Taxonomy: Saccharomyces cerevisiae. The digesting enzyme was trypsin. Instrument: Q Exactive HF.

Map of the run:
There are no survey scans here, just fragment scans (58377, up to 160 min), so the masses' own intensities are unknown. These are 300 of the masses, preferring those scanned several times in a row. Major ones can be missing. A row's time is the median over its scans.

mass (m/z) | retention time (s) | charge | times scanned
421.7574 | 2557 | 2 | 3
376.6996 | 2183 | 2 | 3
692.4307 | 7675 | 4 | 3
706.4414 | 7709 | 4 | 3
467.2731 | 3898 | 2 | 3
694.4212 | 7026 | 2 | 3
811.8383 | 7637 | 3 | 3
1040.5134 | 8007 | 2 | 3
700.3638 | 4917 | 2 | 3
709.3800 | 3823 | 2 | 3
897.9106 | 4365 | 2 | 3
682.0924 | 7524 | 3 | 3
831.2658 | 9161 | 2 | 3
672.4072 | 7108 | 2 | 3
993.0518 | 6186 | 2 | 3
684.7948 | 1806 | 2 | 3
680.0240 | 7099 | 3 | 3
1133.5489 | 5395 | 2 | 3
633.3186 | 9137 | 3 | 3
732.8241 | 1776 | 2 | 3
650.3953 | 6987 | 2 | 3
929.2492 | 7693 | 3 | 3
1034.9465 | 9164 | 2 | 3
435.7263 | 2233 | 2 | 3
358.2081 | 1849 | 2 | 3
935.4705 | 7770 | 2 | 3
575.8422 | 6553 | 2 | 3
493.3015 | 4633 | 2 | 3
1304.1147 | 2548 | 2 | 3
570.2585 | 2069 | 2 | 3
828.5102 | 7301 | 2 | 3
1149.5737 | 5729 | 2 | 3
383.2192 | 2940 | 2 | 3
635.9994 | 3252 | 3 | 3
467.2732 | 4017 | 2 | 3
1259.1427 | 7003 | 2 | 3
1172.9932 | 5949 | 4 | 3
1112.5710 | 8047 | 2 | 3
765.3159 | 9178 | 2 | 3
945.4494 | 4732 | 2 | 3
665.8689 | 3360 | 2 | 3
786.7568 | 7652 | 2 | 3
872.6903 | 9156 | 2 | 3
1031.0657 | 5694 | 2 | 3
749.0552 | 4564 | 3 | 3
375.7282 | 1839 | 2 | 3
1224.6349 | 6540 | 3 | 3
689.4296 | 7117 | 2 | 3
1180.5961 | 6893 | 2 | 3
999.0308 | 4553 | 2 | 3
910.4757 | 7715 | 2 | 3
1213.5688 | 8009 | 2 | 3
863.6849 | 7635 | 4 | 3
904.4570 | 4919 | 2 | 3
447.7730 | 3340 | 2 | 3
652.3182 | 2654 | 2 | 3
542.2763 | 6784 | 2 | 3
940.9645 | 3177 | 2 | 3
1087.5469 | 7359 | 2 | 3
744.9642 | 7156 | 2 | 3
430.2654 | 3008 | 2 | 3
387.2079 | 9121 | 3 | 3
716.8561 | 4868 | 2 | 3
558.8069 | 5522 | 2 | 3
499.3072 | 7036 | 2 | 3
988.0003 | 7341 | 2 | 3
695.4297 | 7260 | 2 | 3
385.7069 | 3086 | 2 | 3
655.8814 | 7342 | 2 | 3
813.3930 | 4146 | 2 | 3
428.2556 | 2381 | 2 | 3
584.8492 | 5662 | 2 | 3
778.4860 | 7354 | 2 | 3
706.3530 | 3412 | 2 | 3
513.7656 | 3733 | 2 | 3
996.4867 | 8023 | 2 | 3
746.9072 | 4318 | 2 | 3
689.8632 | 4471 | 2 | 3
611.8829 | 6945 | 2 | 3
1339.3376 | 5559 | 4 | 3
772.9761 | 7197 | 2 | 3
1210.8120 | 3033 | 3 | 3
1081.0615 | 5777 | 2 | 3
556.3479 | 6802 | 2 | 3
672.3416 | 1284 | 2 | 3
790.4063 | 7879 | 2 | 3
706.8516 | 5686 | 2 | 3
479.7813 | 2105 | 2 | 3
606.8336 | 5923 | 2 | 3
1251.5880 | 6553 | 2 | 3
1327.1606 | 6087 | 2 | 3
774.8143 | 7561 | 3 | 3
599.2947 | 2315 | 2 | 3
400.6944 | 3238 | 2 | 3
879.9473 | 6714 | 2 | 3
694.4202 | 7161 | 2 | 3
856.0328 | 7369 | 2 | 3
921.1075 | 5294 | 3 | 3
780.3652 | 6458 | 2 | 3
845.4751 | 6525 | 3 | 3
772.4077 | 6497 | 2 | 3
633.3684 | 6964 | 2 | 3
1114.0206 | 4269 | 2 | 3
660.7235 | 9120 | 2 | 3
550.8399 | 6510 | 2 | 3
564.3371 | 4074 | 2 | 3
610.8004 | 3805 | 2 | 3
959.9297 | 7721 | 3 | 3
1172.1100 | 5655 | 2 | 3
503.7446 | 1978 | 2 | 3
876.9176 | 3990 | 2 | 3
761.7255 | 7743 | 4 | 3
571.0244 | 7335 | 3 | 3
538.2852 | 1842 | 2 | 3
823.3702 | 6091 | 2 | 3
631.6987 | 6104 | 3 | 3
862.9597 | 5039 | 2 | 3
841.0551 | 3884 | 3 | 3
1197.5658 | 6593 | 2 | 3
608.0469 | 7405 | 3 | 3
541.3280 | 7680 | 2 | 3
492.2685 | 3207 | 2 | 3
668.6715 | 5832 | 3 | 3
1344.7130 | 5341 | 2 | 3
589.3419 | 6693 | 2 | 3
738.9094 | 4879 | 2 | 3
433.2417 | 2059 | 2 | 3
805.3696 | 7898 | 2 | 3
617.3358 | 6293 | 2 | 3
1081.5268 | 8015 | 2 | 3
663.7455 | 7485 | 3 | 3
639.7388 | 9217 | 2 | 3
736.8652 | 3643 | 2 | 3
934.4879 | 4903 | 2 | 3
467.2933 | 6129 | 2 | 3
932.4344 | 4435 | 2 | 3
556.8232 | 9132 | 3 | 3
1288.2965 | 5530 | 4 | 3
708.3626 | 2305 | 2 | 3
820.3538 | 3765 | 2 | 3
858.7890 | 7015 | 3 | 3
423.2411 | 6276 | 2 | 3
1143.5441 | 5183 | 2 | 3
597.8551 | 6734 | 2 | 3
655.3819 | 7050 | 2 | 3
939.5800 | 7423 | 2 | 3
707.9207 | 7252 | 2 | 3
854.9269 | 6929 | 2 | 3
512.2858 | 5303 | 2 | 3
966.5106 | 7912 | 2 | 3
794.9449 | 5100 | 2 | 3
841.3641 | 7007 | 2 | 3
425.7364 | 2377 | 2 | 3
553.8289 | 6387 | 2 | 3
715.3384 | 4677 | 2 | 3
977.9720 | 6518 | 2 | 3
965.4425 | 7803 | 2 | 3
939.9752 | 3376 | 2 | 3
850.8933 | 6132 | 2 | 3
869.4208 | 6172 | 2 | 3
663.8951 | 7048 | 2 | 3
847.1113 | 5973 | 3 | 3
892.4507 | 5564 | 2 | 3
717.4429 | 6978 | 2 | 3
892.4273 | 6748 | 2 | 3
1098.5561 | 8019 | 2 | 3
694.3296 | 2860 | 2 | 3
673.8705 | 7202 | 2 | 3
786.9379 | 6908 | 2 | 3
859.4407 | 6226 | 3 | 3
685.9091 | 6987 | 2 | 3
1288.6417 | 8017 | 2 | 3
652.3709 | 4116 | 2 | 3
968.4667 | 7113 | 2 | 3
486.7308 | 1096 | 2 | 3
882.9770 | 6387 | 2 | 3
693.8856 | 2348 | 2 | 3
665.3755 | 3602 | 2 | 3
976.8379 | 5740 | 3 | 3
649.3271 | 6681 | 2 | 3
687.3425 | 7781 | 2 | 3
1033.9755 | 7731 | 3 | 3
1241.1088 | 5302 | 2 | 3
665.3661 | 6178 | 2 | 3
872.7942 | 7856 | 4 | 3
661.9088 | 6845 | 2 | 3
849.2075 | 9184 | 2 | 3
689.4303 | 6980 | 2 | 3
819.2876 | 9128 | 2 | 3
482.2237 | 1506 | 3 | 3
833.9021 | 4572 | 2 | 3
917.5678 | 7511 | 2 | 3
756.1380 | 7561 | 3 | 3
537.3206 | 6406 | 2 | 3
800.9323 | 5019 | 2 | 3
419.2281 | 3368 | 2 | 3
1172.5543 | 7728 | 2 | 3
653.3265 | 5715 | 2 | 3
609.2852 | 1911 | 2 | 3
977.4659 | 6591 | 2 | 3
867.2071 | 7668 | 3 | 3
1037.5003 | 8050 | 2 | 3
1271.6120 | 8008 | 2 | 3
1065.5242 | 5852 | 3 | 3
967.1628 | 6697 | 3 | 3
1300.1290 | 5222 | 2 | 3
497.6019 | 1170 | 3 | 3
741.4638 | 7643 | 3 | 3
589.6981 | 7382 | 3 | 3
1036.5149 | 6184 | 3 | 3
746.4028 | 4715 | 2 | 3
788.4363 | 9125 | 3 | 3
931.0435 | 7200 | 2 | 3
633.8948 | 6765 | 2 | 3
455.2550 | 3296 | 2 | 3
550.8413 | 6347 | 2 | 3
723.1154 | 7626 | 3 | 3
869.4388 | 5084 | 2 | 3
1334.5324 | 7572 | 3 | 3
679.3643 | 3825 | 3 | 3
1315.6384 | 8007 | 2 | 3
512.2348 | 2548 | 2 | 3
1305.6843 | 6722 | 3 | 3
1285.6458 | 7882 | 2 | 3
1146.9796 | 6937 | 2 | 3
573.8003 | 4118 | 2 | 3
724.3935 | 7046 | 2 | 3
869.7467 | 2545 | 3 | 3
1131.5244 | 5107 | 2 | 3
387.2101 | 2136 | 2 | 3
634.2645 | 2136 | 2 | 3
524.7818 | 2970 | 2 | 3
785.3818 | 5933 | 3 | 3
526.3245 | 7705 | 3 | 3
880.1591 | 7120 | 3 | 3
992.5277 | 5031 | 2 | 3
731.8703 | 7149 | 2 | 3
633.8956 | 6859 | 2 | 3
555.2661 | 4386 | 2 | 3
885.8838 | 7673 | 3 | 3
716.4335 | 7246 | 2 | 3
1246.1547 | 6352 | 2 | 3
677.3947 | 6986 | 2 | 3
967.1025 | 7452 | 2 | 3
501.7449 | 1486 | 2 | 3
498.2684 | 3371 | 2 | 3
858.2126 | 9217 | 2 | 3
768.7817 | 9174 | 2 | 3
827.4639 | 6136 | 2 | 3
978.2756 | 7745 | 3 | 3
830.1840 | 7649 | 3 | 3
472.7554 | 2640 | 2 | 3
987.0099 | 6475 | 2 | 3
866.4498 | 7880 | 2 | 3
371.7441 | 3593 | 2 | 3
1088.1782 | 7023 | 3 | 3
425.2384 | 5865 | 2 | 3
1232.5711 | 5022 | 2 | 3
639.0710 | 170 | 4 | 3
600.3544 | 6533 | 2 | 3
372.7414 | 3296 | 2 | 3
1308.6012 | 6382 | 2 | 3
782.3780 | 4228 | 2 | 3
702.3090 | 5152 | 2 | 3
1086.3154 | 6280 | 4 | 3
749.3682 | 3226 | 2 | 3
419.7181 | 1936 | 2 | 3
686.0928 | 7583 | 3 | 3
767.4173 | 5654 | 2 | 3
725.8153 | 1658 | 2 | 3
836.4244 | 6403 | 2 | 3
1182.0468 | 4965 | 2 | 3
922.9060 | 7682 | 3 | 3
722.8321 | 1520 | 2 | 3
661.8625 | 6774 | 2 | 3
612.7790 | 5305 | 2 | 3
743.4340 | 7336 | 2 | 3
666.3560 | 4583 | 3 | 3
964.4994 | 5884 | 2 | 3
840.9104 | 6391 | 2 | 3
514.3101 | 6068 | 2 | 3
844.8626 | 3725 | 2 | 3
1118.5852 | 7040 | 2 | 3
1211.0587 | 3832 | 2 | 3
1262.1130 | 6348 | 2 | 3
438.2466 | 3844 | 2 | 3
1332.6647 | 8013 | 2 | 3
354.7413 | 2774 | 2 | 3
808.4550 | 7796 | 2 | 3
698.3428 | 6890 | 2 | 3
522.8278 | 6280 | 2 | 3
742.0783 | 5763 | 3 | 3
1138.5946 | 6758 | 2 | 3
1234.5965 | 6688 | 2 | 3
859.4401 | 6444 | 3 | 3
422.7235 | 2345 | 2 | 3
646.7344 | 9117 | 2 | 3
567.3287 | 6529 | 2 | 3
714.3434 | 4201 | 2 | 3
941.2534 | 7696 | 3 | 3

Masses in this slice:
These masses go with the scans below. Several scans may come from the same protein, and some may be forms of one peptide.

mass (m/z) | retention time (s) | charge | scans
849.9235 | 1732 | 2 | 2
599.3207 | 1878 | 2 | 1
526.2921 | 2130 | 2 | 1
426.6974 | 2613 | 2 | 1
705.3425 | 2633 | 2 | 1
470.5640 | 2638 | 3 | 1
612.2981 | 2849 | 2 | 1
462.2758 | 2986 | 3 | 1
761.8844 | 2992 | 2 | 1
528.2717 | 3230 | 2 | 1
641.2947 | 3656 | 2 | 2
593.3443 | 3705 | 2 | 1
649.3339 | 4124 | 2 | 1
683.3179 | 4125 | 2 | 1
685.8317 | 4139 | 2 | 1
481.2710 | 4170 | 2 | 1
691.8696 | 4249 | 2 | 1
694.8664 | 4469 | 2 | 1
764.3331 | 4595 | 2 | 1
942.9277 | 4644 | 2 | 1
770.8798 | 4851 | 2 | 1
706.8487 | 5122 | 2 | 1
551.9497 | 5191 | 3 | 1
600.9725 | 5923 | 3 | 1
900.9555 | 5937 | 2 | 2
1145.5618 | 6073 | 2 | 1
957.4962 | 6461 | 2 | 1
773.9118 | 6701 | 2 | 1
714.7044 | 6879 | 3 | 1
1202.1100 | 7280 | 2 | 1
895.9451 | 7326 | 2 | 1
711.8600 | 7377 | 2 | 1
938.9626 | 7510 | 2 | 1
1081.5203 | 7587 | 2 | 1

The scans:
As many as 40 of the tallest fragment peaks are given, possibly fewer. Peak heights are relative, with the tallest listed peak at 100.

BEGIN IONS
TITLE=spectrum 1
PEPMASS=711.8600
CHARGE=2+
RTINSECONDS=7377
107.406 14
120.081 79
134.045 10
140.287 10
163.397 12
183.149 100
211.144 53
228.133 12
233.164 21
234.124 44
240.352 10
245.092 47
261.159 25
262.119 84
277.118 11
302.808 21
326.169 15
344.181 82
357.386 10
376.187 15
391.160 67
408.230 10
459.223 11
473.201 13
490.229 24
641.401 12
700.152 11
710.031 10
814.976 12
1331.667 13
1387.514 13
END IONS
Assignment: NFEVLFLTDPID, 85%
From: ATP-dependent molecular chaperone HSC82 (HSC82, P15108) (or a close relative)
What each peak is: 134.045 (y1) | 344.181 (y3) | 262.119 (b2) | 391.160 (b3) | 490.229 (b4) | 326.169 (y3-H2O) | 245.092 (b2-NH3) | 473.201 (b4-NH3) | 234.124 (a2) | 183.149 (internal PI-CO) | 211.144 (internal PI) | 233.164 (internal LF-CO) | 261.159 (internal LF) | 277.118 (internal FE) | 376.187 (internal FEV) | 120.081 (F immonium)

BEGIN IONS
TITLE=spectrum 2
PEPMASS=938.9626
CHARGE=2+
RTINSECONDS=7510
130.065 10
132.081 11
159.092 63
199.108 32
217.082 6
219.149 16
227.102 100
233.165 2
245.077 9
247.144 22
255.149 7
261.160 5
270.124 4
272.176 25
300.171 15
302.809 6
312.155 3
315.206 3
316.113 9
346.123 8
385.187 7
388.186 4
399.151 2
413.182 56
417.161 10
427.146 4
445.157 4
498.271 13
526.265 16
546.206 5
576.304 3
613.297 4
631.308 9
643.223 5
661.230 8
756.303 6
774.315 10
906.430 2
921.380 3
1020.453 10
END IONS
Assignment: VFITDEAEDLIPEWLS, 80%
From: ATP-dependent molecular chaperone HSC82 (HSC82, P15108) (or a close relative), if the peptide is right
What each peak is: 631.308 (y5) | 247.144 (b2) | 576.304 (b5) | 1020.453 (b9) | 613.297 (y5-H2O) | 219.149 (a2) | 316.113 (internal DEA) | 346.123 (internal TDE) | 413.182 (internal PEW) | 417.161 (internal TDEA) | 445.157 (internal DEAE) | 526.265 (internal IPEW) | 159.092 (W immonium)

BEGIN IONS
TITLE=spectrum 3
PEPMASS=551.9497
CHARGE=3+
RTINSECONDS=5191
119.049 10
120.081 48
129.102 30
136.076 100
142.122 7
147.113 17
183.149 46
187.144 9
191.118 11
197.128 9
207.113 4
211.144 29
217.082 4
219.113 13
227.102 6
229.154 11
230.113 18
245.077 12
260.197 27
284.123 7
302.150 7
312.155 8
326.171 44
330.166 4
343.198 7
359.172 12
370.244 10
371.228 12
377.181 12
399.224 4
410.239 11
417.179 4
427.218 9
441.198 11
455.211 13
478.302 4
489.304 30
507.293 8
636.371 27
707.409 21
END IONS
Assignment: LTDPIDEYAFTQLK, 99%
From: ATP-dependent molecular chaperone HSC82 (HSC82, P15108) (or a close relative)
What each peak is: 147.113 (y1) | 260.197 (y2) | 489.304 (y4) | 636.371 (y5) | 707.409 (y6) | 330.166 (b3) | 427.218 (b4) | 129.102 (y1-H2O) | 370.244 (y3-H2O) | 371.228 (y3-NH3) | 197.128 (b2-H2O) | 312.155 (b3-H2O) | 187.144 (a2) | 399.224 (a4) | 183.149 (internal PI-CO) | 191.118 (internal AF-CO) | 211.144 (internal PI) | 217.082 (internal TD) | 219.113 (internal AF) | 230.113 (internal TQ) | 245.077 (internal DE) | 326.171 (internal DPI) | 343.198 (internal TQL) | 359.172 (internal FTQ-H2O) | 377.181 (internal FTQ) | 441.198 (internal DPID) | 455.211 (internal PIDE) | 120.081 (F immonium) | 136.076 (Y immonium)

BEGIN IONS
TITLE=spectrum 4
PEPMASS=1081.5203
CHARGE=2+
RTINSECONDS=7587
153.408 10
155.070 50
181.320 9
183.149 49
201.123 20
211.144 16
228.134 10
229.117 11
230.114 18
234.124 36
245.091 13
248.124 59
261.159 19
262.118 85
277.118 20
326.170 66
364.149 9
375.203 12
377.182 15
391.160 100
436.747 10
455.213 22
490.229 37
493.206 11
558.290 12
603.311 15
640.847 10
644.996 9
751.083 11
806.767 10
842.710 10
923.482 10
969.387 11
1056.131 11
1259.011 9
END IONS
Relative to scan 1, this peptide measures about 739.32 Da heavier. The peaks in common include that scan's b2, b3 and b4.
Assignment: NFEVLFLTDPIDEYAFTQ, 90%
From: ATP-dependent molecular chaperone HSC82 (HSC82, P15108) (or a close relative)
What each peak is: 248.124 (y2) | 262.118 (b2) | 391.160 (b3) | 490.229 (b4) | 603.311 (b5) | 230.114 (y2-H2O) | 377.182 (y3-H2O) | 245.091 (b2-NH3) | 234.124 (a2) | 183.149 (internal PI-CO) | 201.123 (internal EV-CO) | 211.144 (internal PI) | 229.117 (internal EV) | 261.159 (internal LF) | 277.118 (internal FE) | 326.170 (internal DPI) | 364.149 (internal EYA) | 455.213 (internal PIDE)

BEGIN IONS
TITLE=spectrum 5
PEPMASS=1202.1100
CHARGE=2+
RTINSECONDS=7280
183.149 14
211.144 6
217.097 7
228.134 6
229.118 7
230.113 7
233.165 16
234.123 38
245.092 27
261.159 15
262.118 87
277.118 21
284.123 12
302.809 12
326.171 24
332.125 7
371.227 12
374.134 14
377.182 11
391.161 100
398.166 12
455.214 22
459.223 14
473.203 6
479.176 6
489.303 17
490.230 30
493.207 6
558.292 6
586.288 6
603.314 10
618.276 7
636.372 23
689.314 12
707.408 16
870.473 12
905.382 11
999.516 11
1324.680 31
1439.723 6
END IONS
Against scan 4, this peptide measures about 241.18 Da heavier. Shared peaks include that scan's b2, b3, b4 and b5. Moved by the same mass: that scan's y2 to 489.303 (y4 here).
Assignment: NFEVLFLTDPIDEYAFTQLK, 99%
From: ATP-dependent molecular chaperone HSC82 (HSC82, P15108) (or a close relative)
What each peak is: 489.303 (y4) | 636.372 (y5) | 707.408 (y6) | 870.473 (y7) | 999.516 (y8) | 1324.680 (y11) | 262.118 (b2) | 391.161 (b3) | 490.230 (b4) | 603.314 (b5) | 371.227 (y3-NH3) | 245.092 (b2-NH3) | 374.134 (b3-NH3) | 473.203 (b4-NH3) | 586.288 (b5-NH3) | 234.123 (a2) | 183.149 (internal PI-CO) | 211.144 (internal PI) | 229.118 (internal EV) | 230.113 (internal TQ) | 233.165 (internal LF-CO) | 261.159 (internal LF) | 277.118 (internal FE) | 326.171 (internal DPI) | 377.182 (internal FTQ) | 455.214 (internal PIDE) | 479.176 (internal DEYA) | 618.276 (internal PIDEY) | 689.314 (internal PIDEYA)

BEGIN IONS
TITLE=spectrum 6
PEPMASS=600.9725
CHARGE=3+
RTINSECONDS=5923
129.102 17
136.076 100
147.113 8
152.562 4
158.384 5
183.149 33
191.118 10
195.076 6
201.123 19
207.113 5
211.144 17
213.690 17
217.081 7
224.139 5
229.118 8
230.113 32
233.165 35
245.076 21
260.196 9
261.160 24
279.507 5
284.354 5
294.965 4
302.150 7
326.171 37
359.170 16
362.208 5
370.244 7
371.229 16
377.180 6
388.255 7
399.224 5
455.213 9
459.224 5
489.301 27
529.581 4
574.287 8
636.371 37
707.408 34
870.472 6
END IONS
Compared with scan 3, this peptide measures about 147.07 Da heavier. Shared peaks include scan 3's y1, y2, y4, y5 and y6. Moved by the same mass: scan 3's b4 to 574.287 (b5 here).
Assignment: FLTDPIDEYAFTQLK, 99%
From: ATP-dependent molecular chaperone HSC82 (HSC82, P15108) (or a close relative)
What each peak is: 147.113 (y1) | 260.196 (y2) | 388.255 (y3) | 489.301 (y4) | 636.371 (y5) | 707.408 (y6) | 870.472 (y7) | 261.160 (b2) | 362.208 (b3) | 574.287 (b5) | 129.102 (y1-H2O) | 370.244 (y3-H2O) | 371.229 (y3-NH3) | 459.224 (b4-H2O) | 233.165 (a2) | 183.149 (internal PI-CO) | 201.123 (internal ID-CO) | 211.144 (internal PI) | 217.081 (internal TD) | 229.118 (internal ID) | 230.113 (internal TQ) | 245.076 (internal DE) | 326.171 (internal DPI) | 359.170 (internal FTQ-H2O) | 377.180 (internal FTQ) | 455.213 (internal PIDE) | 136.076 (Y immonium)

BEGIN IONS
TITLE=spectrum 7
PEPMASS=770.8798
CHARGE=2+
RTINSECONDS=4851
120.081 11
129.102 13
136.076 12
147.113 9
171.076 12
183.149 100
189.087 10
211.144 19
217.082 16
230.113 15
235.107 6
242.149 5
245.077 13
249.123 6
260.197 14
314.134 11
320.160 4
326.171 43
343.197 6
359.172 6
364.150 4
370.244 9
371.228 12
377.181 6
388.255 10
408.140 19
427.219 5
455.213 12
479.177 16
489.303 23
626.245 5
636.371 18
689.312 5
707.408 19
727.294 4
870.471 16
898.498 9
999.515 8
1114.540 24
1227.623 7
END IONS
Against scan 3, the neutral mass is about 113.08 Da lighter. The peaks in common include that scan's y1, y2, y4, y5 and y6. Shifted by that mass: that scan's b3 to 217.082 (b2 here), b4 to 314.134 (b3 here).
Assignment: TDPIDEYAFTQLK, 99%
From: ATP-dependent molecular chaperone HSC82 (HSC82, P15108) (or a close relative)
What each peak is: 147.113 (y1) | 260.197 (y2) | 388.255 (y3) | 489.303 (y4) | 636.371 (y5) | 707.408 (y6) | 870.471 (y7) | 999.515 (y8) | 1114.540 (y9) | 1227.623 (y10) | 217.082 (b2) | 314.134 (b3) | 427.219 (b4) | 129.102 (y1-H2O) | 370.244 (y3-H2O) | 371.228 (y3-NH3) | 189.087 (a2) | 320.160 (internal AFT) | 326.171 (internal DPI) | 343.197 (internal TQL) | 359.172 (internal FTQ-H2O) | 364.150 (internal EYA) | 377.181 (internal FTQ) | 408.140 (internal DEY) | 455.213 (internal PIDE) | 479.177 (internal DEYA) | 689.312 (internal PIDEYA) | 120.081 (F immonium) | 136.076 (Y immonium)

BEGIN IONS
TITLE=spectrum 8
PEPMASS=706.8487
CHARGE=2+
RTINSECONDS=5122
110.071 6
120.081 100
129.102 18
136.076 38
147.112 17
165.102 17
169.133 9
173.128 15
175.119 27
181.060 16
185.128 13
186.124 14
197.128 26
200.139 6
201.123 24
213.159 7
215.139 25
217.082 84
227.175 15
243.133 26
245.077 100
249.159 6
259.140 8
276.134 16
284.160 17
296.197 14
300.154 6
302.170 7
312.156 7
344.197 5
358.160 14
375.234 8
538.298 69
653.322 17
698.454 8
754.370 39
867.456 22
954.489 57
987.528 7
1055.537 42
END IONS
Assignment: DELTSLTDYVTR, 99%
From: ATP-dependent molecular chaperone HSC82 (HSC82, P15108) (or a close relative)
What each peak is: 175.119 (y1) | 375.234 (y3) | 538.298 (y4) | 653.322 (y5) | 754.370 (y6) | 867.456 (y7) | 954.489 (y8) | 1055.537 (y9) | 245.077 (b2) | 358.160 (b3) | 259.140 (y2-NH3) | 217.082 (a2) | 173.128 (internal SL-CO) | 197.128 (internal LT-H2O) | 201.123 (internal SL) | 215.139 (internal LT) | 243.133 (internal EL) | 284.160 (internal LTS-H2O) | 302.170 (internal LTS) | 136.076 (Y immonium)

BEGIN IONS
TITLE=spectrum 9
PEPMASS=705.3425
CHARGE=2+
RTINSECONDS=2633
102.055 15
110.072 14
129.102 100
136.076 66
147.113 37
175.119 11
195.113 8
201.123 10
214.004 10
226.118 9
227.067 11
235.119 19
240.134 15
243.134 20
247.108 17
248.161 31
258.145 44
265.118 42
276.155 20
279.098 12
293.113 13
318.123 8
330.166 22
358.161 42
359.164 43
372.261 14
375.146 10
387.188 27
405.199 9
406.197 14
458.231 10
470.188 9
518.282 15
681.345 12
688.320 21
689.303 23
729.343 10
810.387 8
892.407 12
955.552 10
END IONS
Assignment: KDDQLEYLEEK, 99%
From: ATP-dependent molecular chaperone HSC82 (HSC82, P15108) (or a close relative)
What each peak is: 147.113 (y1) | 276.155 (y2) | 405.199 (y3) | 518.282 (y4) | 681.345 (y5) | 810.387 (y6) | 729.343 (b6) | 892.407 (b7) | 129.102 (y1-H2O) | 258.145 (y2-H2O) | 387.188 (y3-H2O) | 226.118 (b2-H2O) | 470.188 (b4-NH3) | 406.197 (internal LEY) | 102.055 (E immonium) | 136.076 (Y immonium)

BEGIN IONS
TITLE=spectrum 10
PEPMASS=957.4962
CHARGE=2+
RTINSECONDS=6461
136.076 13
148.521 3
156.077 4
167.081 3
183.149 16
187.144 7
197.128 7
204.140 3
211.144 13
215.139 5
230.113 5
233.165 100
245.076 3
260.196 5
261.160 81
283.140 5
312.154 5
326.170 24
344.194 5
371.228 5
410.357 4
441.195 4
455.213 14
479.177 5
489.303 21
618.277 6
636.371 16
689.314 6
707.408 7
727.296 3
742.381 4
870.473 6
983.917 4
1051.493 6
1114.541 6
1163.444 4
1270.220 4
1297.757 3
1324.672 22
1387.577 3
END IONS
Compared with scan 6, this peptide measures about 113.08 Da heavier. Shared peaks include that scan's y2, y4, y5, y6 and y7.
Assignment: LFLTDPIDEYAFTQLK, 99%
From: ATP-dependent molecular chaperone HSC82 (HSC82, P15108) (or a close relative)
What each peak is: 260.196 (y2) | 489.303 (y4) | 636.371 (y5) | 707.408 (y6) | 870.473 (y7) | 1114.541 (y9) | 1324.672 (y11) | 261.160 (b2) | 371.228 (y3-NH3) | 233.165 (a2) | 183.149 (internal PI-CO) | 187.144 (internal LT-CO) | 197.128 (internal LT-H2O) | 211.144 (internal PI) | 215.139 (internal LT) | 230.113 (internal TQ) | 245.076 (internal DE) | 326.170 (internal DPI) | 441.195 (internal DPID) | 455.213 (internal PIDE) | 479.177 (internal DEYA) | 618.277 (internal PIDEY) | 689.314 (internal PIDEYA) | 136.076 (Y immonium)

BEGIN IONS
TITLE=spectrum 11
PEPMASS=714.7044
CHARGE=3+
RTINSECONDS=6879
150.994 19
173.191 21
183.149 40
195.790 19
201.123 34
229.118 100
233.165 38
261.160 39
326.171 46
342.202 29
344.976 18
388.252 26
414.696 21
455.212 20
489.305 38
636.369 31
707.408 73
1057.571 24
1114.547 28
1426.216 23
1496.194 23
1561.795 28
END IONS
Relative to scan 10, the neutral mass is about 228.11 Da heavier. The peaks in common include that scan's y4, y5, y6 and y9.
Assignment: EVLFLTDPIDEYAFTQLK, 90%
From: ATP-dependent molecular chaperone HSC82 (HSC82, P15108) (or a close relative)
What each peak is: 388.252 (y3) | 489.305 (y4) | 636.369 (y5) | 707.408 (y6) | 1114.547 (y9) | 229.118 (b2) | 342.202 (b3) | 201.123 (a2) | 233.165 (internal LF-CO) | 261.160 (internal LF) | 326.171 (internal DPI) | 455.212 (internal PIDE)

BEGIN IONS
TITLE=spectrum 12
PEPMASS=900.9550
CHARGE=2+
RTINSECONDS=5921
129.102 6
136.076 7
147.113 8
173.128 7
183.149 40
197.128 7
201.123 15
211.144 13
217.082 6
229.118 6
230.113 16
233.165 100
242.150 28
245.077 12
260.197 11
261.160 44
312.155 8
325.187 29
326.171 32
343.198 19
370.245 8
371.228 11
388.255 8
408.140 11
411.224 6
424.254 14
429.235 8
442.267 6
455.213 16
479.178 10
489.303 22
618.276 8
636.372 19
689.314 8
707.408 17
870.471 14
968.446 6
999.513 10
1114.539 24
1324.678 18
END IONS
Same neutral mass as scan 6, in a different charge state and at about the same time. The peaks in common include that scan's b2, y1, y2, y3, y4, y5, y6 and y7.
Assignment: FLTDPIDEYAFTQLK, 99%
From: ATP-dependent molecular chaperone HSC82 (HSC82, P15108) (or a close relative)
What each peak is: 147.113 (y1) | 260.197 (y2) | 388.255 (y3) | 489.303 (y4) | 636.372 (y5) | 707.408 (y6) | 870.471 (y7) | 999.513 (y8) | 1114.539 (y9) | 1324.678 (y11) | 261.160 (b2) | 129.102 (y1-H2O) | 370.245 (y3-H2O) | 371.228 (y3-NH3) | 233.165 (a2) | 183.149 (internal PI-CO) | 201.123 (internal ID-CO) | 211.144 (internal PI) | 217.082 (internal TD) | 229.118 (internal ID) | 230.113 (internal TQ) | 242.150 (internal QL) | 245.077 (internal DE) | 325.187 (internal TQL-H2O) | 326.171 (internal DPI) | 343.198 (internal TQL) | 408.140 (internal DEY) | 455.213 (internal PIDE) | 479.178 (internal DEYA) | 618.276 (internal PIDEY) | 689.314 (internal PIDEYA) | 136.076 (Y immonium)

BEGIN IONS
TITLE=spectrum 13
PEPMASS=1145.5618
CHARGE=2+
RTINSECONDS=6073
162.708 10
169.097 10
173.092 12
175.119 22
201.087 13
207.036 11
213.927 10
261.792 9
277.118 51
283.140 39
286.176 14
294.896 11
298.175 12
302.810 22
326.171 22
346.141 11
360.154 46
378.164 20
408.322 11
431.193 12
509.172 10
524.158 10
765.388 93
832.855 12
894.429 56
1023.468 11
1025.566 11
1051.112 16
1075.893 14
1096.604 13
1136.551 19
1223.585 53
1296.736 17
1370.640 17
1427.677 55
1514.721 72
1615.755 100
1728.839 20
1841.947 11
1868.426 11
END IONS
Assignment: FETALLTSGFSLEEPTSFASR, 99%
From: ATP-dependent molecular chaperone HSC82 (HSC82, P15108)
What each peak is: 175.119 (y1) | 765.388 (y7) | 894.429 (y8) | 1023.468 (y9) | 1136.551 (y10) | 1223.585 (y11) | 1370.640 (y12) | 1427.677 (y13) | 1514.721 (y14) | 1615.755 (y15) | 1728.839 (y16) | 1841.947 (y17) | 277.118 (b2) | 378.164 (b3) | 360.154 (b3-H2O) | 431.193 (b4-H2O) | 173.092 (internal TA) | 286.176 (internal TAL)

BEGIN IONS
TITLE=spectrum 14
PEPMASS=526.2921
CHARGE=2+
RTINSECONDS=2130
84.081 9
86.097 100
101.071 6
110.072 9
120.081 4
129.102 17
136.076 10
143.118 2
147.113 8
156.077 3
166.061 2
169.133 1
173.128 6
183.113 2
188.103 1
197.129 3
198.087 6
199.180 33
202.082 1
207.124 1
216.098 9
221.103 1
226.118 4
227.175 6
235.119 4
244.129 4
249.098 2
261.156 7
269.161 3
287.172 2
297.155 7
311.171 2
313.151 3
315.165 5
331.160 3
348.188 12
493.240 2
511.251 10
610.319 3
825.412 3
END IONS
Assignment: IINTVYSNK, 99%
From: ATP-dependent molecular chaperone HSC82 (HSC82, P15108) (or a close relative)
What each peak is: 147.113 (y1) | 261.156 (y2) | 348.188 (y3) | 511.251 (y4) | 610.319 (y5) | 825.412 (y7) | 227.175 (b2) | 129.102 (y1-H2O) | 244.129 (y2-NH3) | 331.160 (y3-NH3) | 493.240 (y4-H2O) | 199.180 (a2) | 188.103 (internal NT-CO) | 198.087 (internal NT-H2O) | 202.082 (internal SN) | 216.098 (internal NT) | 297.155 (internal NTV-H2O) | 315.165 (internal NTV) | 84.081 (K-NH3 immonium) | 86.097 (L/I immonium) | 136.076 (Y immonium)

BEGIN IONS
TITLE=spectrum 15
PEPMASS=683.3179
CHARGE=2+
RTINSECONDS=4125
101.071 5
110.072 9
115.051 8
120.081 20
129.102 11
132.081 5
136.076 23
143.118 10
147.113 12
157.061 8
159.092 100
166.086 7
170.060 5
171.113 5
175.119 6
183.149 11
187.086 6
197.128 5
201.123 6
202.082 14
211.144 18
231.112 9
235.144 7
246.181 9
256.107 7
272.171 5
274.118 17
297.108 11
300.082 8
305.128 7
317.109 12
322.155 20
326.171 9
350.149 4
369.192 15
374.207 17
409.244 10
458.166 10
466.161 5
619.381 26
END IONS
Assignment: SNDWEDPLYVK, 99%
From: ATP-dependent molecular chaperone HSC82 (HSC82, P15108) (or a close relative)
What each peak is: 147.113 (y1) | 246.181 (y2) | 409.244 (y3) | 619.381 (y5) | 202.082 (b2) | 317.109 (b3) | 129.102 (y1-H2O) | 300.082 (b3-NH3) | 183.149 (internal PL-CO) | 211.144 (internal PL) | 326.171 (internal DPL) | 374.207 (internal PLY) | 136.076 (Y immonium) | 159.092 (W immonium)

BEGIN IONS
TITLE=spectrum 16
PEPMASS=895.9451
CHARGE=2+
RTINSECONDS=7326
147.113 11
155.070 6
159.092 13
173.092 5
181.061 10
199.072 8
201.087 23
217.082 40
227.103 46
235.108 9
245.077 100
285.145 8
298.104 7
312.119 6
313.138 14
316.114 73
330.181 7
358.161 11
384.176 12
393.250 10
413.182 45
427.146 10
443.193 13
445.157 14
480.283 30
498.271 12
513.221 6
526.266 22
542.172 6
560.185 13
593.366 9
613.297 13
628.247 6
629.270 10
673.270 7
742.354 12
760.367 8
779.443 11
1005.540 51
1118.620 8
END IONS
Assignment: DEAEDLIPEWLSFVK, 99%
From: ATP-dependent molecular chaperone HSC82 (HSC82, P15108) (or a close relative)
What each peak is: 147.113 (y1) | 393.250 (y3) | 480.283 (y4) | 593.366 (y5) | 779.443 (y6) | 1005.540 (y8) | 1118.620 (y9) | 245.077 (b2) | 316.114 (b3) | 445.157 (b4) | 560.185 (b5) | 673.270 (b6) | 298.104 (b3-H2O) | 427.146 (b4-H2O) | 542.172 (b5-H2O) | 217.082 (a2) | 173.092 (internal EA-CO) | 201.087 (internal EA) | 227.103 (internal PE) | 235.108 (internal SF) | 358.161 (internal EDL) | 413.182 (internal PEW) | 526.266 (internal IPEW) | 613.297 (internal PEWLS) | 760.367 (internal PEWLSF) | 159.092 (W immonium)

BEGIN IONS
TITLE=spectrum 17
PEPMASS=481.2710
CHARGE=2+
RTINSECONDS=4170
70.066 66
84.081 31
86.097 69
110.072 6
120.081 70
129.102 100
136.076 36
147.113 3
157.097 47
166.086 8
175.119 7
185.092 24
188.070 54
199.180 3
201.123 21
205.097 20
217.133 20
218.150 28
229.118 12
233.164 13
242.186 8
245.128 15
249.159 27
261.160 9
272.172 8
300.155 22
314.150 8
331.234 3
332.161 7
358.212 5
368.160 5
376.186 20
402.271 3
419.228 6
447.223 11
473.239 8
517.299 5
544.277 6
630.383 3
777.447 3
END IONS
Assignment: SPFLDALKA, 99%
From: ATP-dependent molecular chaperone HSC82 (HSC82, P15108) (or a close relative)
What each peak is: 218.150 (y2) | 331.234 (y3) | 402.271 (y4) | 517.299 (y5) | 630.383 (y6) | 777.447 (y7) | 185.092 (b2) | 332.161 (b3) | 201.123 (y2-NH3) | 314.150 (b3-H2O) | 157.097 (a2) | 217.133 (internal PF-CO) | 229.118 (internal LD) | 233.164 (internal FL-CO) | 242.186 (internal LK) | 245.128 (internal PF) | 261.160 (internal FL) | 300.155 (internal LDA) | 358.212 (internal PFL) | 376.186 (internal FLD) | 447.223 (internal FLDA) | 473.239 (internal PFLD) | 544.277 (internal PFLDA) | 70.066 (P immonium) | 84.081 (K-NH3 immonium) | 86.097 (L/I immonium) | 120.081 (F immonium)

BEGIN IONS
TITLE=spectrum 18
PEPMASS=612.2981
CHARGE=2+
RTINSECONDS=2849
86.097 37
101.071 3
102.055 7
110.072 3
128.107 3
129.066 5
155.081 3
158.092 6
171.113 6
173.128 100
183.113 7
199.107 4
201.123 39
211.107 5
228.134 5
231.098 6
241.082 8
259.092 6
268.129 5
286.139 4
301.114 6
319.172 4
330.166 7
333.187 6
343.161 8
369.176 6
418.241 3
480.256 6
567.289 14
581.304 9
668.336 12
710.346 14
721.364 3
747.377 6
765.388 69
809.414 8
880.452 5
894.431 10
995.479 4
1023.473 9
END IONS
Relative to scan 13, this peptide measures about 1066.53 Da lighter. The peaks in common include scan 13's y7, y8 and y9.
Assignment: SLEEPTSFASR, 99%
From: ATP-dependent molecular chaperone HSC82 (HSC82, P15108)
What each peak is: 333.187 (y3) | 480.256 (y4) | 567.289 (y5) | 668.336 (y6) | 765.388 (y7) | 894.431 (y8) | 1023.473 (y9) | 201.123 (b2) | 330.166 (b3) | 158.092 (y1-NH3) | 747.377 (y7-H2O) | 183.113 (b2-H2O) | 173.128 (a2) | 171.113 (internal PT-CO) | 199.107 (internal PT) | 231.098 (internal EE-CO) | 241.082 (internal EE-H2O) | 259.092 (internal EE) | 268.129 (internal PTS-H2O) | 286.139 (internal PTS) | 86.097 (L/I immonium) | 102.055 (E immonium)

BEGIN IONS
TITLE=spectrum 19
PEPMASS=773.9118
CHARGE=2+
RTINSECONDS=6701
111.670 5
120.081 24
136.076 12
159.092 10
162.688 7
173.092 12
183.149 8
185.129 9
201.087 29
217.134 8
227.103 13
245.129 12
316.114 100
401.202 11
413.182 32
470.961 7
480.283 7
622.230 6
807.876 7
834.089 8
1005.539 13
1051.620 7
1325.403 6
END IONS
Against scan 16, the neutral mass is about 244.07 Da lighter. Shared peaks include scan 16's y4 and y8. Shifted by that mass: that scan's b4 to 201.087 (b2 here), b5 to 316.114 (b3 here).
Assignment: AEDLIPEWLSFVK, 80%
From: ATP-dependent molecular chaperone HSC82 (HSC82, P15108) (or a close relative), if the peptide is right
What each peak is: 480.283 (y4) | 1005.539 (y8) | 201.087 (b2) | 316.114 (b3) | 173.092 (a2) | 227.103 (internal PE) | 413.182 (internal PEW) | 120.081 (F immonium) | 159.092 (W immonium)

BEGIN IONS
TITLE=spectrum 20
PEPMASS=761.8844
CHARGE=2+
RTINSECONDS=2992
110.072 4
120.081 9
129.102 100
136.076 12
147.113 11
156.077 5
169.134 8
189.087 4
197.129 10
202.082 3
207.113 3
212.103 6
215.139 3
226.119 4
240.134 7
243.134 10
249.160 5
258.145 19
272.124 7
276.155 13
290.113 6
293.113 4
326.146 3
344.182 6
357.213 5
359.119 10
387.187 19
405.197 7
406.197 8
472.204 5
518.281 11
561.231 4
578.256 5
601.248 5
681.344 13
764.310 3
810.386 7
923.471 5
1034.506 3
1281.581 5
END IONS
Against scan 9, the neutral mass is about 113.08 Da heavier. The peaks in common include that scan's y1, y2, y3, y4, y5 and y6.
Assignment: LKDDQLEYLEEK, 99%
From: ATP-dependent molecular chaperone HSC82 (HSC82, P15108) (or a close relative)
What each peak is: 147.113 (y1) | 276.155 (y2) | 405.197 (y3) | 518.281 (y4) | 681.344 (y5) | 810.386 (y6) | 923.471 (y7) | 1281.581 (y10) | 357.213 (b3) | 129.102 (y1-H2O) | 258.145 (y2-H2O) | 387.187 (y3-H2O) | 1034.506 (y8-NH3) | 359.119 (internal DDQ) | 406.197 (internal LEY) | 472.204 (internal DDQL) | 136.076 (Y immonium)

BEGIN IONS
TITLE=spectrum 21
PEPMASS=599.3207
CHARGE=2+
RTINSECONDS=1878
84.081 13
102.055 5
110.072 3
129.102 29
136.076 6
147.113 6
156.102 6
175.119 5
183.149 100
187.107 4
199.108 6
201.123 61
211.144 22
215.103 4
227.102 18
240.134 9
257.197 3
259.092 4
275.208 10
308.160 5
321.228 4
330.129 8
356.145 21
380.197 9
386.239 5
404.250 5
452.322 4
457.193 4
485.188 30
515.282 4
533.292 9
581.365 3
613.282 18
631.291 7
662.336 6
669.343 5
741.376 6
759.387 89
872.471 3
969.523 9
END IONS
Assignment: EVPIPEEEKK, 99%
From: ATP-dependent molecular chaperone HSC82 (HSC82, P15108) (or a close relative)
What each peak is: 147.113 (y1) | 275.208 (y2) | 404.250 (y3) | 533.292 (y4) | 662.336 (y5) | 759.387 (y6) | 380.197 (y6++) | 872.471 (y7) | 969.523 (y8) | 129.102 (y1-H2O) | 257.197 (y2-H2O) | 386.239 (y3-H2O) | 515.282 (y4-H2O) | 741.376 (y6-H2O) | 308.160 (b3-H2O) | 102.055 (a1) | 201.123 (a2) | 183.149 (internal PI-CO) | 199.108 (internal PE-CO) | 211.144 (internal PI) | 227.102 (internal PE) | 259.092 (internal EE) | 356.145 (internal PEE) | 485.188 (internal PEEE) | 613.282 (internal PEEEK) | 84.081 (K-NH3 immonium)

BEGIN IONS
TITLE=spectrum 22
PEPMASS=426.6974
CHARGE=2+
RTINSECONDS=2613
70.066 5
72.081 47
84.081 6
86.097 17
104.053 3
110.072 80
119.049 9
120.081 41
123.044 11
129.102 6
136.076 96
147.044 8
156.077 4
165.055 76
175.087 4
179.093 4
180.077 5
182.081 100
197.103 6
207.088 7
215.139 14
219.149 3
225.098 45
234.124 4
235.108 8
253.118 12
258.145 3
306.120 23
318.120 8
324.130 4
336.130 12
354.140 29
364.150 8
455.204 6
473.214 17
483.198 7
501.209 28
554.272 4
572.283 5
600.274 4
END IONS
Assignment: HSEFVAY, 98%
From: ATP-dependent molecular chaperone HSC82 (HSC82, P15108) (or a close relative)
What each peak is: 182.081 (y1) | 253.118 (y2) | 225.098 (b2) | 354.140 (b3) | 501.209 (b4) | 600.274 (b5) | 235.108 (y2-H2O) | 207.088 (b2-H2O) | 336.130 (b3-H2O) | 483.198 (b4-H2O) | 197.103 (a2) | 473.214 (a4) | 572.283 (a5) | 364.150 (internal SEF) | 72.081 (V immonium) | 110.072 (H immonium) | 120.081 (F immonium) | 136.076 (Y immonium)

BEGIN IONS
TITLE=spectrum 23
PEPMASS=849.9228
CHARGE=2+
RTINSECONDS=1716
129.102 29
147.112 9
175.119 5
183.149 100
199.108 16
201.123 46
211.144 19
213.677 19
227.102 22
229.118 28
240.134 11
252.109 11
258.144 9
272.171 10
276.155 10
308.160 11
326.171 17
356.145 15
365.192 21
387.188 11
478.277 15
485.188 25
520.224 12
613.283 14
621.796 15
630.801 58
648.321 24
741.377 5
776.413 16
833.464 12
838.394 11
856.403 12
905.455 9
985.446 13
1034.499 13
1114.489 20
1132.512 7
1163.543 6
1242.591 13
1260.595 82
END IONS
Relative to scan 21, this peptide measures about 501.20 Da heavier. The peaks in common include that scan's y1. Shifted by that mass: that scan's y2 to 776.413 (y6 here), y3 to 905.455 (y7 here), y4 to 1034.499 (y8 here), y5 to 1163.543 (y9 here), y6 to 1260.595 (y10 here).
Assignment: EVPIPEEEKKDEEK, 99%
From: ATP-dependent molecular chaperone HSC82 (HSC82, P15108) (or a close relative)
What each peak is: 147.112 (y1) | 276.155 (y2) | 520.224 (y4) | 648.321 (y5) | 776.413 (y6) | 905.455 (y7) | 1034.499 (y8) | 1163.543 (y9) | 1260.595 (y10) | 630.801 (y10++) | 229.118 (b2) | 326.171 (b3) | 129.102 (y1-H2O) | 258.144 (y2-H2O) | 387.188 (y3-H2O) | 1242.591 (y10-H2O) | 621.796 (y10-H2O++) | 308.160 (b3-H2O) | 201.123 (a2) | 183.149 (internal PI-CO) | 199.108 (internal PE-CO) | 211.144 (internal PI) | 227.102 (internal PE) | 356.145 (internal PEE) | 485.188 (internal PEEE) | 613.283 (internal PEEEK) | 741.377 (internal PEEEKK)

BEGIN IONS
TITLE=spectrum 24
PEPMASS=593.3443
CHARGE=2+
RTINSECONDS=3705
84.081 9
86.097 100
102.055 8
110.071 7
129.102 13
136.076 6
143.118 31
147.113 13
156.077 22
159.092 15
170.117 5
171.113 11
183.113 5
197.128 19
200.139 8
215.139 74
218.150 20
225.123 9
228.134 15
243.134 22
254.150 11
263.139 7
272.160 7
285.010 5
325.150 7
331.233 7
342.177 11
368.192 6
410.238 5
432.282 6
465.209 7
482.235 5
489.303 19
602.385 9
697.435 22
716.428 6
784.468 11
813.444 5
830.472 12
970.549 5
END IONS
Assignment: ELINNLGTIAK, 99%
From: ATP-dependent molecular chaperone HSC82 (HSC82, P15108) (or a close relative)
What each peak is: 147.113 (y1) | 218.150 (y2) | 331.233 (y3) | 432.282 (y4) | 489.303 (y5) | 602.385 (y6) | 716.428 (y7) | 830.472 (y8) | 243.134 (b2) | 129.102 (y1-H2O) | 200.139 (y2-H2O) | 813.444 (y8-NH3) | 225.123 (b2-H2O) | 102.055 (a1) | 215.139 (a2) | 143.118 (internal LG-CO) | 171.113 (internal LG) | 228.134 (internal IN) | 254.150 (internal LGT-H2O) | 272.160 (internal LGT) | 342.177 (internal INN) | 84.081 (K-NH3 immonium) | 86.097 (L/I immonium)

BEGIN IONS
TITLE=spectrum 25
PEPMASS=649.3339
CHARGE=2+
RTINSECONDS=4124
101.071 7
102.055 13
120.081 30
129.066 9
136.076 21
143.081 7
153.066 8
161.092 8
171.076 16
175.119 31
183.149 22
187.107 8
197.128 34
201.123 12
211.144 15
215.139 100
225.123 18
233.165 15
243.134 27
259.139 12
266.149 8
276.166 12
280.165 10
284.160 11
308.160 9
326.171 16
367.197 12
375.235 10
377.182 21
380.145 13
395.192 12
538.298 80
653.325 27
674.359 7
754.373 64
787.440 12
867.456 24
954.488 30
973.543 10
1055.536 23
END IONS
Compared with scan 8, the neutral mass is about 115.03 Da lighter. Shared peaks include scan 8's y1, y3, y4, y5, y6, y7, y8 and y9. Moved by the same mass: scan 8's b3 to 243.134 (b2 here).
Assignment: ELTSLTDYVTR, 99%
From: ATP-dependent molecular chaperone HSC82 (HSC82, P15108) (or a close relative)
What each peak is: 175.119 (y1) | 276.166 (y2) | 375.235 (y3) | 538.298 (y4) | 653.325 (y5) | 754.373 (y6) | 867.456 (y7) | 954.488 (y8) | 1055.536 (y9) | 243.134 (b2) | 259.139 (y2-NH3) | 225.123 (b2-H2O) | 326.171 (b3-H2O) | 102.055 (a1) | 215.139 (a2) | 201.123 (internal SL) | 380.145 (internal TDY) | 136.076 (Y immonium)

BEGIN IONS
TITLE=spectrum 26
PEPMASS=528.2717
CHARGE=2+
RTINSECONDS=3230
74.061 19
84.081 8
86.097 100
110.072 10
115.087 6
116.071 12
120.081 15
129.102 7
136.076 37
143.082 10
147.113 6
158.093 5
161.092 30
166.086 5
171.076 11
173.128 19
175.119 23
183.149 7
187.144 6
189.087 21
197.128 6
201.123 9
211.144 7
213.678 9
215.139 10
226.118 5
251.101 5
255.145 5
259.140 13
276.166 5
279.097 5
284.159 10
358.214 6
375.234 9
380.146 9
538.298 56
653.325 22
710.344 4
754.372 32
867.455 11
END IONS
Against scan 25, the neutral mass is about 242.12 Da lighter. Shared peaks include that scan's y1, y2, y3, y4, y5, y6 and y7.
Assignment: TSLTDYVTR, 99%
From: ATP-dependent molecular chaperone HSC82 (HSC82, P15108) (or a close relative)
What each peak is: 175.119 (y1) | 276.166 (y2) | 375.234 (y3) | 538.298 (y4) | 653.325 (y5) | 754.372 (y6) | 867.455 (y7) | 189.087 (b2) | 158.093 (y1-NH3) | 259.140 (y2-NH3) | 171.076 (b2-H2O) | 284.159 (b3-H2O) | 74.061 (a1) | 161.092 (a2) | 173.128 (internal SL-CO) | 187.144 (internal LT-CO) | 197.128 (internal LT-H2O) | 201.123 (internal SL) | 215.139 (internal LT) | 251.101 (internal DY-CO) | 279.097 (internal DY) | 380.146 (internal TDY) | 86.097 (L/I immonium) | 136.076 (Y immonium)

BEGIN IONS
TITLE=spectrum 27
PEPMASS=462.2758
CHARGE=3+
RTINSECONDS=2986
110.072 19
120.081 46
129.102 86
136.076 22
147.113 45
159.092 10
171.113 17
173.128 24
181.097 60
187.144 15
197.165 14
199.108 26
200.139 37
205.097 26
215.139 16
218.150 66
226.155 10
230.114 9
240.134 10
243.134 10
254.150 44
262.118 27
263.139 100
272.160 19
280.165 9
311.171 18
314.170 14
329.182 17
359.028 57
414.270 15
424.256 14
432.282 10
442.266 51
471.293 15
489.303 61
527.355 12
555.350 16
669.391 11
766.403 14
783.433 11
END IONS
Against scan 24, the neutral mass is about 199.13 Da heavier. Recurring here: that scan's y1, y2, y4 and y5. Shifted by that mass: that scan's b2 to 442.266 (b4 here).
Assignment: KAELINNLGTIAK, 99%
From: ATP-dependent molecular chaperone HSC82 (HSC82, P15108) (or a close relative)
What each peak is: 147.113 (y1) | 218.150 (y2) | 432.282 (y4) | 489.303 (y5) | 200.139 (b2) | 329.182 (b3) | 442.266 (b4) | 555.350 (b5) | 669.391 (b6) | 783.433 (b7) | 129.102 (y1-H2O) | 414.270 (y4-H2O) | 471.293 (y5-H2O) | 311.171 (b3-H2O) | 424.256 (b4-H2O) | 766.403 (b7-NH3) | 527.355 (a5) | 254.150 (internal LGT-H2O) | 272.160 (internal LGT) | 314.170 (internal AEL)

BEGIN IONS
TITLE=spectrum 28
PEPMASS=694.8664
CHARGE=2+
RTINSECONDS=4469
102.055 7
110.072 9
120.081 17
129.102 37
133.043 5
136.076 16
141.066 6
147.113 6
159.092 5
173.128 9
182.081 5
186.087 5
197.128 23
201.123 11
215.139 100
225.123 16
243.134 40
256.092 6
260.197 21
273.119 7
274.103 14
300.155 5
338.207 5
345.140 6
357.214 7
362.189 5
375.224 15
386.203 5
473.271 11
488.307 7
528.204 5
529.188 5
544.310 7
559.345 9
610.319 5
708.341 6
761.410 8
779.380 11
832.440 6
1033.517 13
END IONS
Assignment: ELISNASDALDKI, 99%
From: ATP-dependent molecular chaperone HSC82 (HSC82, P15108) (or a close relative)
What each peak is: 260.197 (y2) | 375.224 (y3) | 488.307 (y4) | 559.345 (y5) | 761.410 (y7) | 832.440 (y8) | 1033.517 (y10) | 243.134 (b2) | 357.214 (y3-H2O) | 225.123 (b2-H2O) | 338.207 (b3-H2O) | 610.319 (b6-H2O) | 102.055 (a1) | 215.139 (a2) | 173.128 (internal IS-CO) | 186.087 (internal NA) | 201.123 (internal IS) | 256.092 (internal ASD-H2O) | 273.119 (internal SNA) | 274.103 (internal ASD) | 300.155 (internal DAL) | 345.140 (internal ASDA) | 386.203 (internal ISNA)

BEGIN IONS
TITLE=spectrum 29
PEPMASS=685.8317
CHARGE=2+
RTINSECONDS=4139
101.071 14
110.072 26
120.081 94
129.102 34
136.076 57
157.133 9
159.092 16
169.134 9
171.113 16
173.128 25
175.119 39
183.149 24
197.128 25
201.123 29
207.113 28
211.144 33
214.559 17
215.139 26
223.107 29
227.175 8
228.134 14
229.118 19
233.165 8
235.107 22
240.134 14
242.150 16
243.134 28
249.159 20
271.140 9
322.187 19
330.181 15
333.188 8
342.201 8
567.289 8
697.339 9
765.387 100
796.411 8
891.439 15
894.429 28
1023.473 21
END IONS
Compared with scan 18, the neutral mass is about 147.07 Da heavier. The peaks in common include scan 18's y3, y5, y7, y8 and y9.
Assignment: FSLEEPTSFASR, 99%
From: ATP-dependent molecular chaperone HSC82 (HSC82, P15108)
What each peak is: 175.119 (y1) | 333.188 (y3) | 567.289 (y5) | 765.387 (y7) | 894.429 (y8) | 1023.473 (y9) | 235.107 (b2) | 330.181 (b3-H2O) | 207.113 (a2) | 120.081 (F immonium)

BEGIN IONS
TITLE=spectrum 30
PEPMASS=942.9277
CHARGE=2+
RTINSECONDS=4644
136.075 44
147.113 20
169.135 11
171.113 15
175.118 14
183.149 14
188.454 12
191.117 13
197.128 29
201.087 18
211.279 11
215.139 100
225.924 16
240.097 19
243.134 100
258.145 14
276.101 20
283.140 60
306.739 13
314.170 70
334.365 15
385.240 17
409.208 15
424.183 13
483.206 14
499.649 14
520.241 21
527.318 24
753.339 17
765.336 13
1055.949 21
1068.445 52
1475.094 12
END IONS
Assignment: IEAFNEIAEDSEQFDK, 90%
From: ATP-dependent molecular chaperone HSC82 (HSC82, P15108)
What each peak is: 147.113 (y1) | 409.208 (y3) | 753.339 (y6) | 1068.445 (y9) | 243.134 (b2) | 314.170 (b3) | 520.241 (y4-NH3) | 215.139 (a2) | 201.087 (internal EA)

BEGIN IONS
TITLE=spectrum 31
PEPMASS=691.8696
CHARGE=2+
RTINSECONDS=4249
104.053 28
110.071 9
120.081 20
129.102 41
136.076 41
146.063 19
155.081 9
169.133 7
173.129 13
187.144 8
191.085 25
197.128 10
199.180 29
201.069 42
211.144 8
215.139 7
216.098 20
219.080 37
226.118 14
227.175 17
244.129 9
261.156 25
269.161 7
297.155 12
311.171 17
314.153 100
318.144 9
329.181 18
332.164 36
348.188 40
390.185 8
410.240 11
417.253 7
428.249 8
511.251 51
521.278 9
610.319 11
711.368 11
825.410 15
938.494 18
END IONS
Against scan 14, this peptide measures about 331.15 Da heavier. The peaks in common include scan 14's y2, y3, y4, y5 and y7.
Assignment: MSLIINTVYSNK, 99%
From: ATP-dependent molecular chaperone HSC82 (HSC82, P15108) (or a close relative)
What each peak is: 261.156 (y2) | 348.188 (y3) | 511.251 (y4) | 610.319 (y5) | 711.368 (y6) | 825.410 (y7) | 938.494 (y8) | 219.080 (b2) | 332.164 (b3) | 129.102 (y1-H2O) | 244.129 (y2-NH3) | 201.069 (b2-H2O) | 314.153 (b3-H2O) | 191.085 (a2) | 199.180 (internal LI-CO) | 216.098 (internal NT) | 227.175 (internal LI) | 311.171 (internal INT-H2O) | 329.181 (internal INT) | 428.249 (internal INTV) | 104.053 (M immonium) | 136.076 (Y immonium)

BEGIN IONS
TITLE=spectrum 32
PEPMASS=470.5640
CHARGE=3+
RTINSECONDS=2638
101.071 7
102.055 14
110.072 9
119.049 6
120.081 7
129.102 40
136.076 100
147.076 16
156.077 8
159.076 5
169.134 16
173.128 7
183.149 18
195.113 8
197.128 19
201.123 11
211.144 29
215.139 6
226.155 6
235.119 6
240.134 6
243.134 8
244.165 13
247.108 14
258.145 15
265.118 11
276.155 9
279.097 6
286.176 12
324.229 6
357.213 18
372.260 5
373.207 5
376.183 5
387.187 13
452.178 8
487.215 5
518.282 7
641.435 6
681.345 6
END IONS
Same neutral mass as scan 9, at another charge and at about the same time. Shared peaks include that scan's y2, y4 and y5.
Assignment: KDDQLEYLEEK, 90%
From: ATP-dependent molecular chaperone HSC82 (HSC82, P15108) (or a close relative)
What each peak is: 276.155 (y2) | 518.282 (y4) | 681.345 (y5) | 487.215 (b4) | 129.102 (y1-H2O) | 258.145 (y2-H2O) | 387.187 (y3-H2O) | 101.071 (Q immonium) | 102.055 (E immonium) | 136.076 (Y immonium)

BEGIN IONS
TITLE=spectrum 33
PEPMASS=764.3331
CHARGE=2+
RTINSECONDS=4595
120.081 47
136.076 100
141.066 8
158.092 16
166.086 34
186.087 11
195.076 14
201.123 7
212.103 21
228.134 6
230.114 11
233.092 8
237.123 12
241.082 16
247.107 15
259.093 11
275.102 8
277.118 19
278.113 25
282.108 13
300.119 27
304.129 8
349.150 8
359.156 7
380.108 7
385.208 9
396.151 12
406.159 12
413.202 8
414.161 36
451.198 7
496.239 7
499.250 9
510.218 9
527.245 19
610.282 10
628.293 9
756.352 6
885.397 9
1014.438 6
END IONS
Assignment: NPSDITQEEYNAF, 99%
From: ATP-dependent molecular chaperone HSC82 (HSC82, P15108) (or a close relative)
What each peak is: 166.086 (y1) | 237.123 (y2) | 212.103 (b2) | 414.161 (b4) | 527.245 (b5) | 628.293 (b6) | 756.352 (b7) | 885.397 (b8) | 1014.438 (b9) | 195.076 (b2-NH3) | 282.108 (b3-NH3) | 396.151 (b4-H2O) | 510.218 (b5-NH3) | 610.282 (b6-H2O) | 499.250 (a5) | 158.092 (internal NA-CO) | 186.087 (internal NA) | 230.114 (internal TQ) | 241.082 (internal EE-H2O) | 259.093 (internal EE) | 278.113 (internal YN) | 300.119 (internal PSD) | 349.150 (internal YNA) | 359.156 (internal TQE) | 413.202 (internal PSDI) | 120.081 (F immonium) | 136.076 (Y immonium)

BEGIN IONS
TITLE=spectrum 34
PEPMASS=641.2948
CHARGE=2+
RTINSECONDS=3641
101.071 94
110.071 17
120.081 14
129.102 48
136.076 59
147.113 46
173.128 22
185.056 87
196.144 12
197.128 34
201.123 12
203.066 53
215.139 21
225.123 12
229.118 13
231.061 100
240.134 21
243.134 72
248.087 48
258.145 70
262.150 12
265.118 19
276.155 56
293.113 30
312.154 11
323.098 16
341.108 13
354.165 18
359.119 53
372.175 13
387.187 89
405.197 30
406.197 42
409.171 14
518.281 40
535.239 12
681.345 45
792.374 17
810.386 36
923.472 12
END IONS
Compared with scan 32, this peptide measures about 128.10 Da lighter. The peaks in common include scan 32's y2, y4 and y5. Moved by the same mass: scan 32's b4 to 359.119 (b3 here).
Assignment: DDQLEYLEEK, 99%
From: ATP-dependent molecular chaperone HSC82 (HSC82, P15108) (or a close relative)
What each peak is: 147.113 (y1) | 276.155 (y2) | 405.197 (y3) | 518.281 (y4) | 681.345 (y5) | 810.386 (y6) | 923.472 (y7) | 231.061 (b2) | 359.119 (b3) | 129.102 (y1-H2O) | 258.145 (y2-H2O) | 387.187 (y3-H2O) | 792.374 (y6-H2O) | 341.108 (b3-H2O) | 203.066 (a2) | 215.139 (internal LE-CO) | 225.123 (internal LE-H2O) | 243.134 (internal LE) | 265.118 (internal EY-CO) | 293.113 (internal EY) | 354.165 (internal LEE-H2O) | 372.175 (internal LEE) | 406.197 (internal LEY) | 535.239 (internal EYLE) | 101.071 (Q immonium) | 136.076 (Y immonium)

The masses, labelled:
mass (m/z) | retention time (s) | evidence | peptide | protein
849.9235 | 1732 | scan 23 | EVPIPEEEKKDEEK | HSC82 (or a close relative)
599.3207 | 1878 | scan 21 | EVPIPEEEKK | HSC82 (or a close relative)
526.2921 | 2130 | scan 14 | IINTVYSNK | HSC82 (or a close relative)
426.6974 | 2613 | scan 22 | HSEFVAY | HSC82 (or a close relative)
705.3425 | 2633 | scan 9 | KDDQLEYLEEK | HSC82 (or a close relative)
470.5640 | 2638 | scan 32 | KDDQLEYLEEK | HSC82 (or a close relative)
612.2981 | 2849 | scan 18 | SLEEPTSFASR | HSC82
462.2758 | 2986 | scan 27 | KAELINNLGTIAK | HSC82 (or a close relative)
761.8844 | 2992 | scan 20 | LKDDQLEYLEEK | HSC82 (or a close relative)
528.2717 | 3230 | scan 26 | TSLTDYVTR | HSC82 (or a close relative)
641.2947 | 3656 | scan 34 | DDQLEYLEEK | HSC82 (or a close relative)
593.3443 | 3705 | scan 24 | ELINNLGTIAK | HSC82 (or a close relative)
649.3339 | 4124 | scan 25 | ELTSLTDYVTR | HSC82 (or a close relative)
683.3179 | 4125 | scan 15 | SNDWEDPLYVK | HSC82 (or a close relative)
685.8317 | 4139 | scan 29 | FSLEEPTSFASR | HSC82
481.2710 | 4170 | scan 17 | SPFLDALKA | HSC82 (or a close relative)
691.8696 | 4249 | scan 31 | MSLIINTVYSNK | HSC82 (or a close relative)
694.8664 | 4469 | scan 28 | ELISNASDALDKI | HSC82 (or a close relative)
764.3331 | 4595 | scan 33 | NPSDITQEEYNAF | HSC82 (or a close relative)
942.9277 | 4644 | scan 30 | IEAFNEIAEDSEQFDK | HSC82
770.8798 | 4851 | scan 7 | TDPIDEYAFTQLK | HSC82 (or a close relative)
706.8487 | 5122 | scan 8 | DELTSLTDYVTR | HSC82 (or a close relative)
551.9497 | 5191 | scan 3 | LTDPIDEYAFTQLK | HSC82 (or a close relative)
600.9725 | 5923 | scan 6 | FLTDPIDEYAFTQLK | HSC82 (or a close relative)
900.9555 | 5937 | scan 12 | FLTDPIDEYAFTQLK | HSC82 (or a close relative)
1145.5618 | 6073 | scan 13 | FETALLTSGFSLEEPTSFASR | HSC82
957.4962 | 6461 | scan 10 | LFLTDPIDEYAFTQLK | HSC82 (or a close relative)
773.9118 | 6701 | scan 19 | AEDLIPEWLSFVK (uncertain) | HSC82 (or a close relative), if the peptide is right
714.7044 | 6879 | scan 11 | EVLFLTDPIDEYAFTQLK | HSC82 (or a close relative)
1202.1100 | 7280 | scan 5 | NFEVLFLTDPIDEYAFTQLK | HSC82 (or a close relative)
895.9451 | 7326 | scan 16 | DEAEDLIPEWLSFVK | HSC82 (or a close relative)
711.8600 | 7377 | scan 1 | NFEVLFLTDPID | HSC82 (or a close relative)
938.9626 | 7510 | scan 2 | VFITDEAEDLIPEWLS (uncertain) | HSC82 (or a close relative), if the peptide is right
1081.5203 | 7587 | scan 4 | NFEVLFLTDPIDEYAFTQ | HSC82 (or a close relative)

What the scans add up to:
- Scans 1, 3, 4, 5, 6, 7, 8, 9, 10, 11, 12, 13, 14, 15, 16, 17, 18, 20, 21, 22, 23, 24, 25, 26, 27, 28, 29, 30, 31, 32, 33 and 34: 30 peptides of ATP-dependent molecular chaperone HSC82 (HSC82, P15108). These scans cover residues 16-27, 33-45, 86-98, 177-188, 197-203, 216-229, 276-288, 293-303, 348-362, 397-412, 448-459, 481-489, 491-510 and 643-663 of its 705 residues. 26 of the peptides could also come from a close relative. Scans 2 and 19 may belong here too.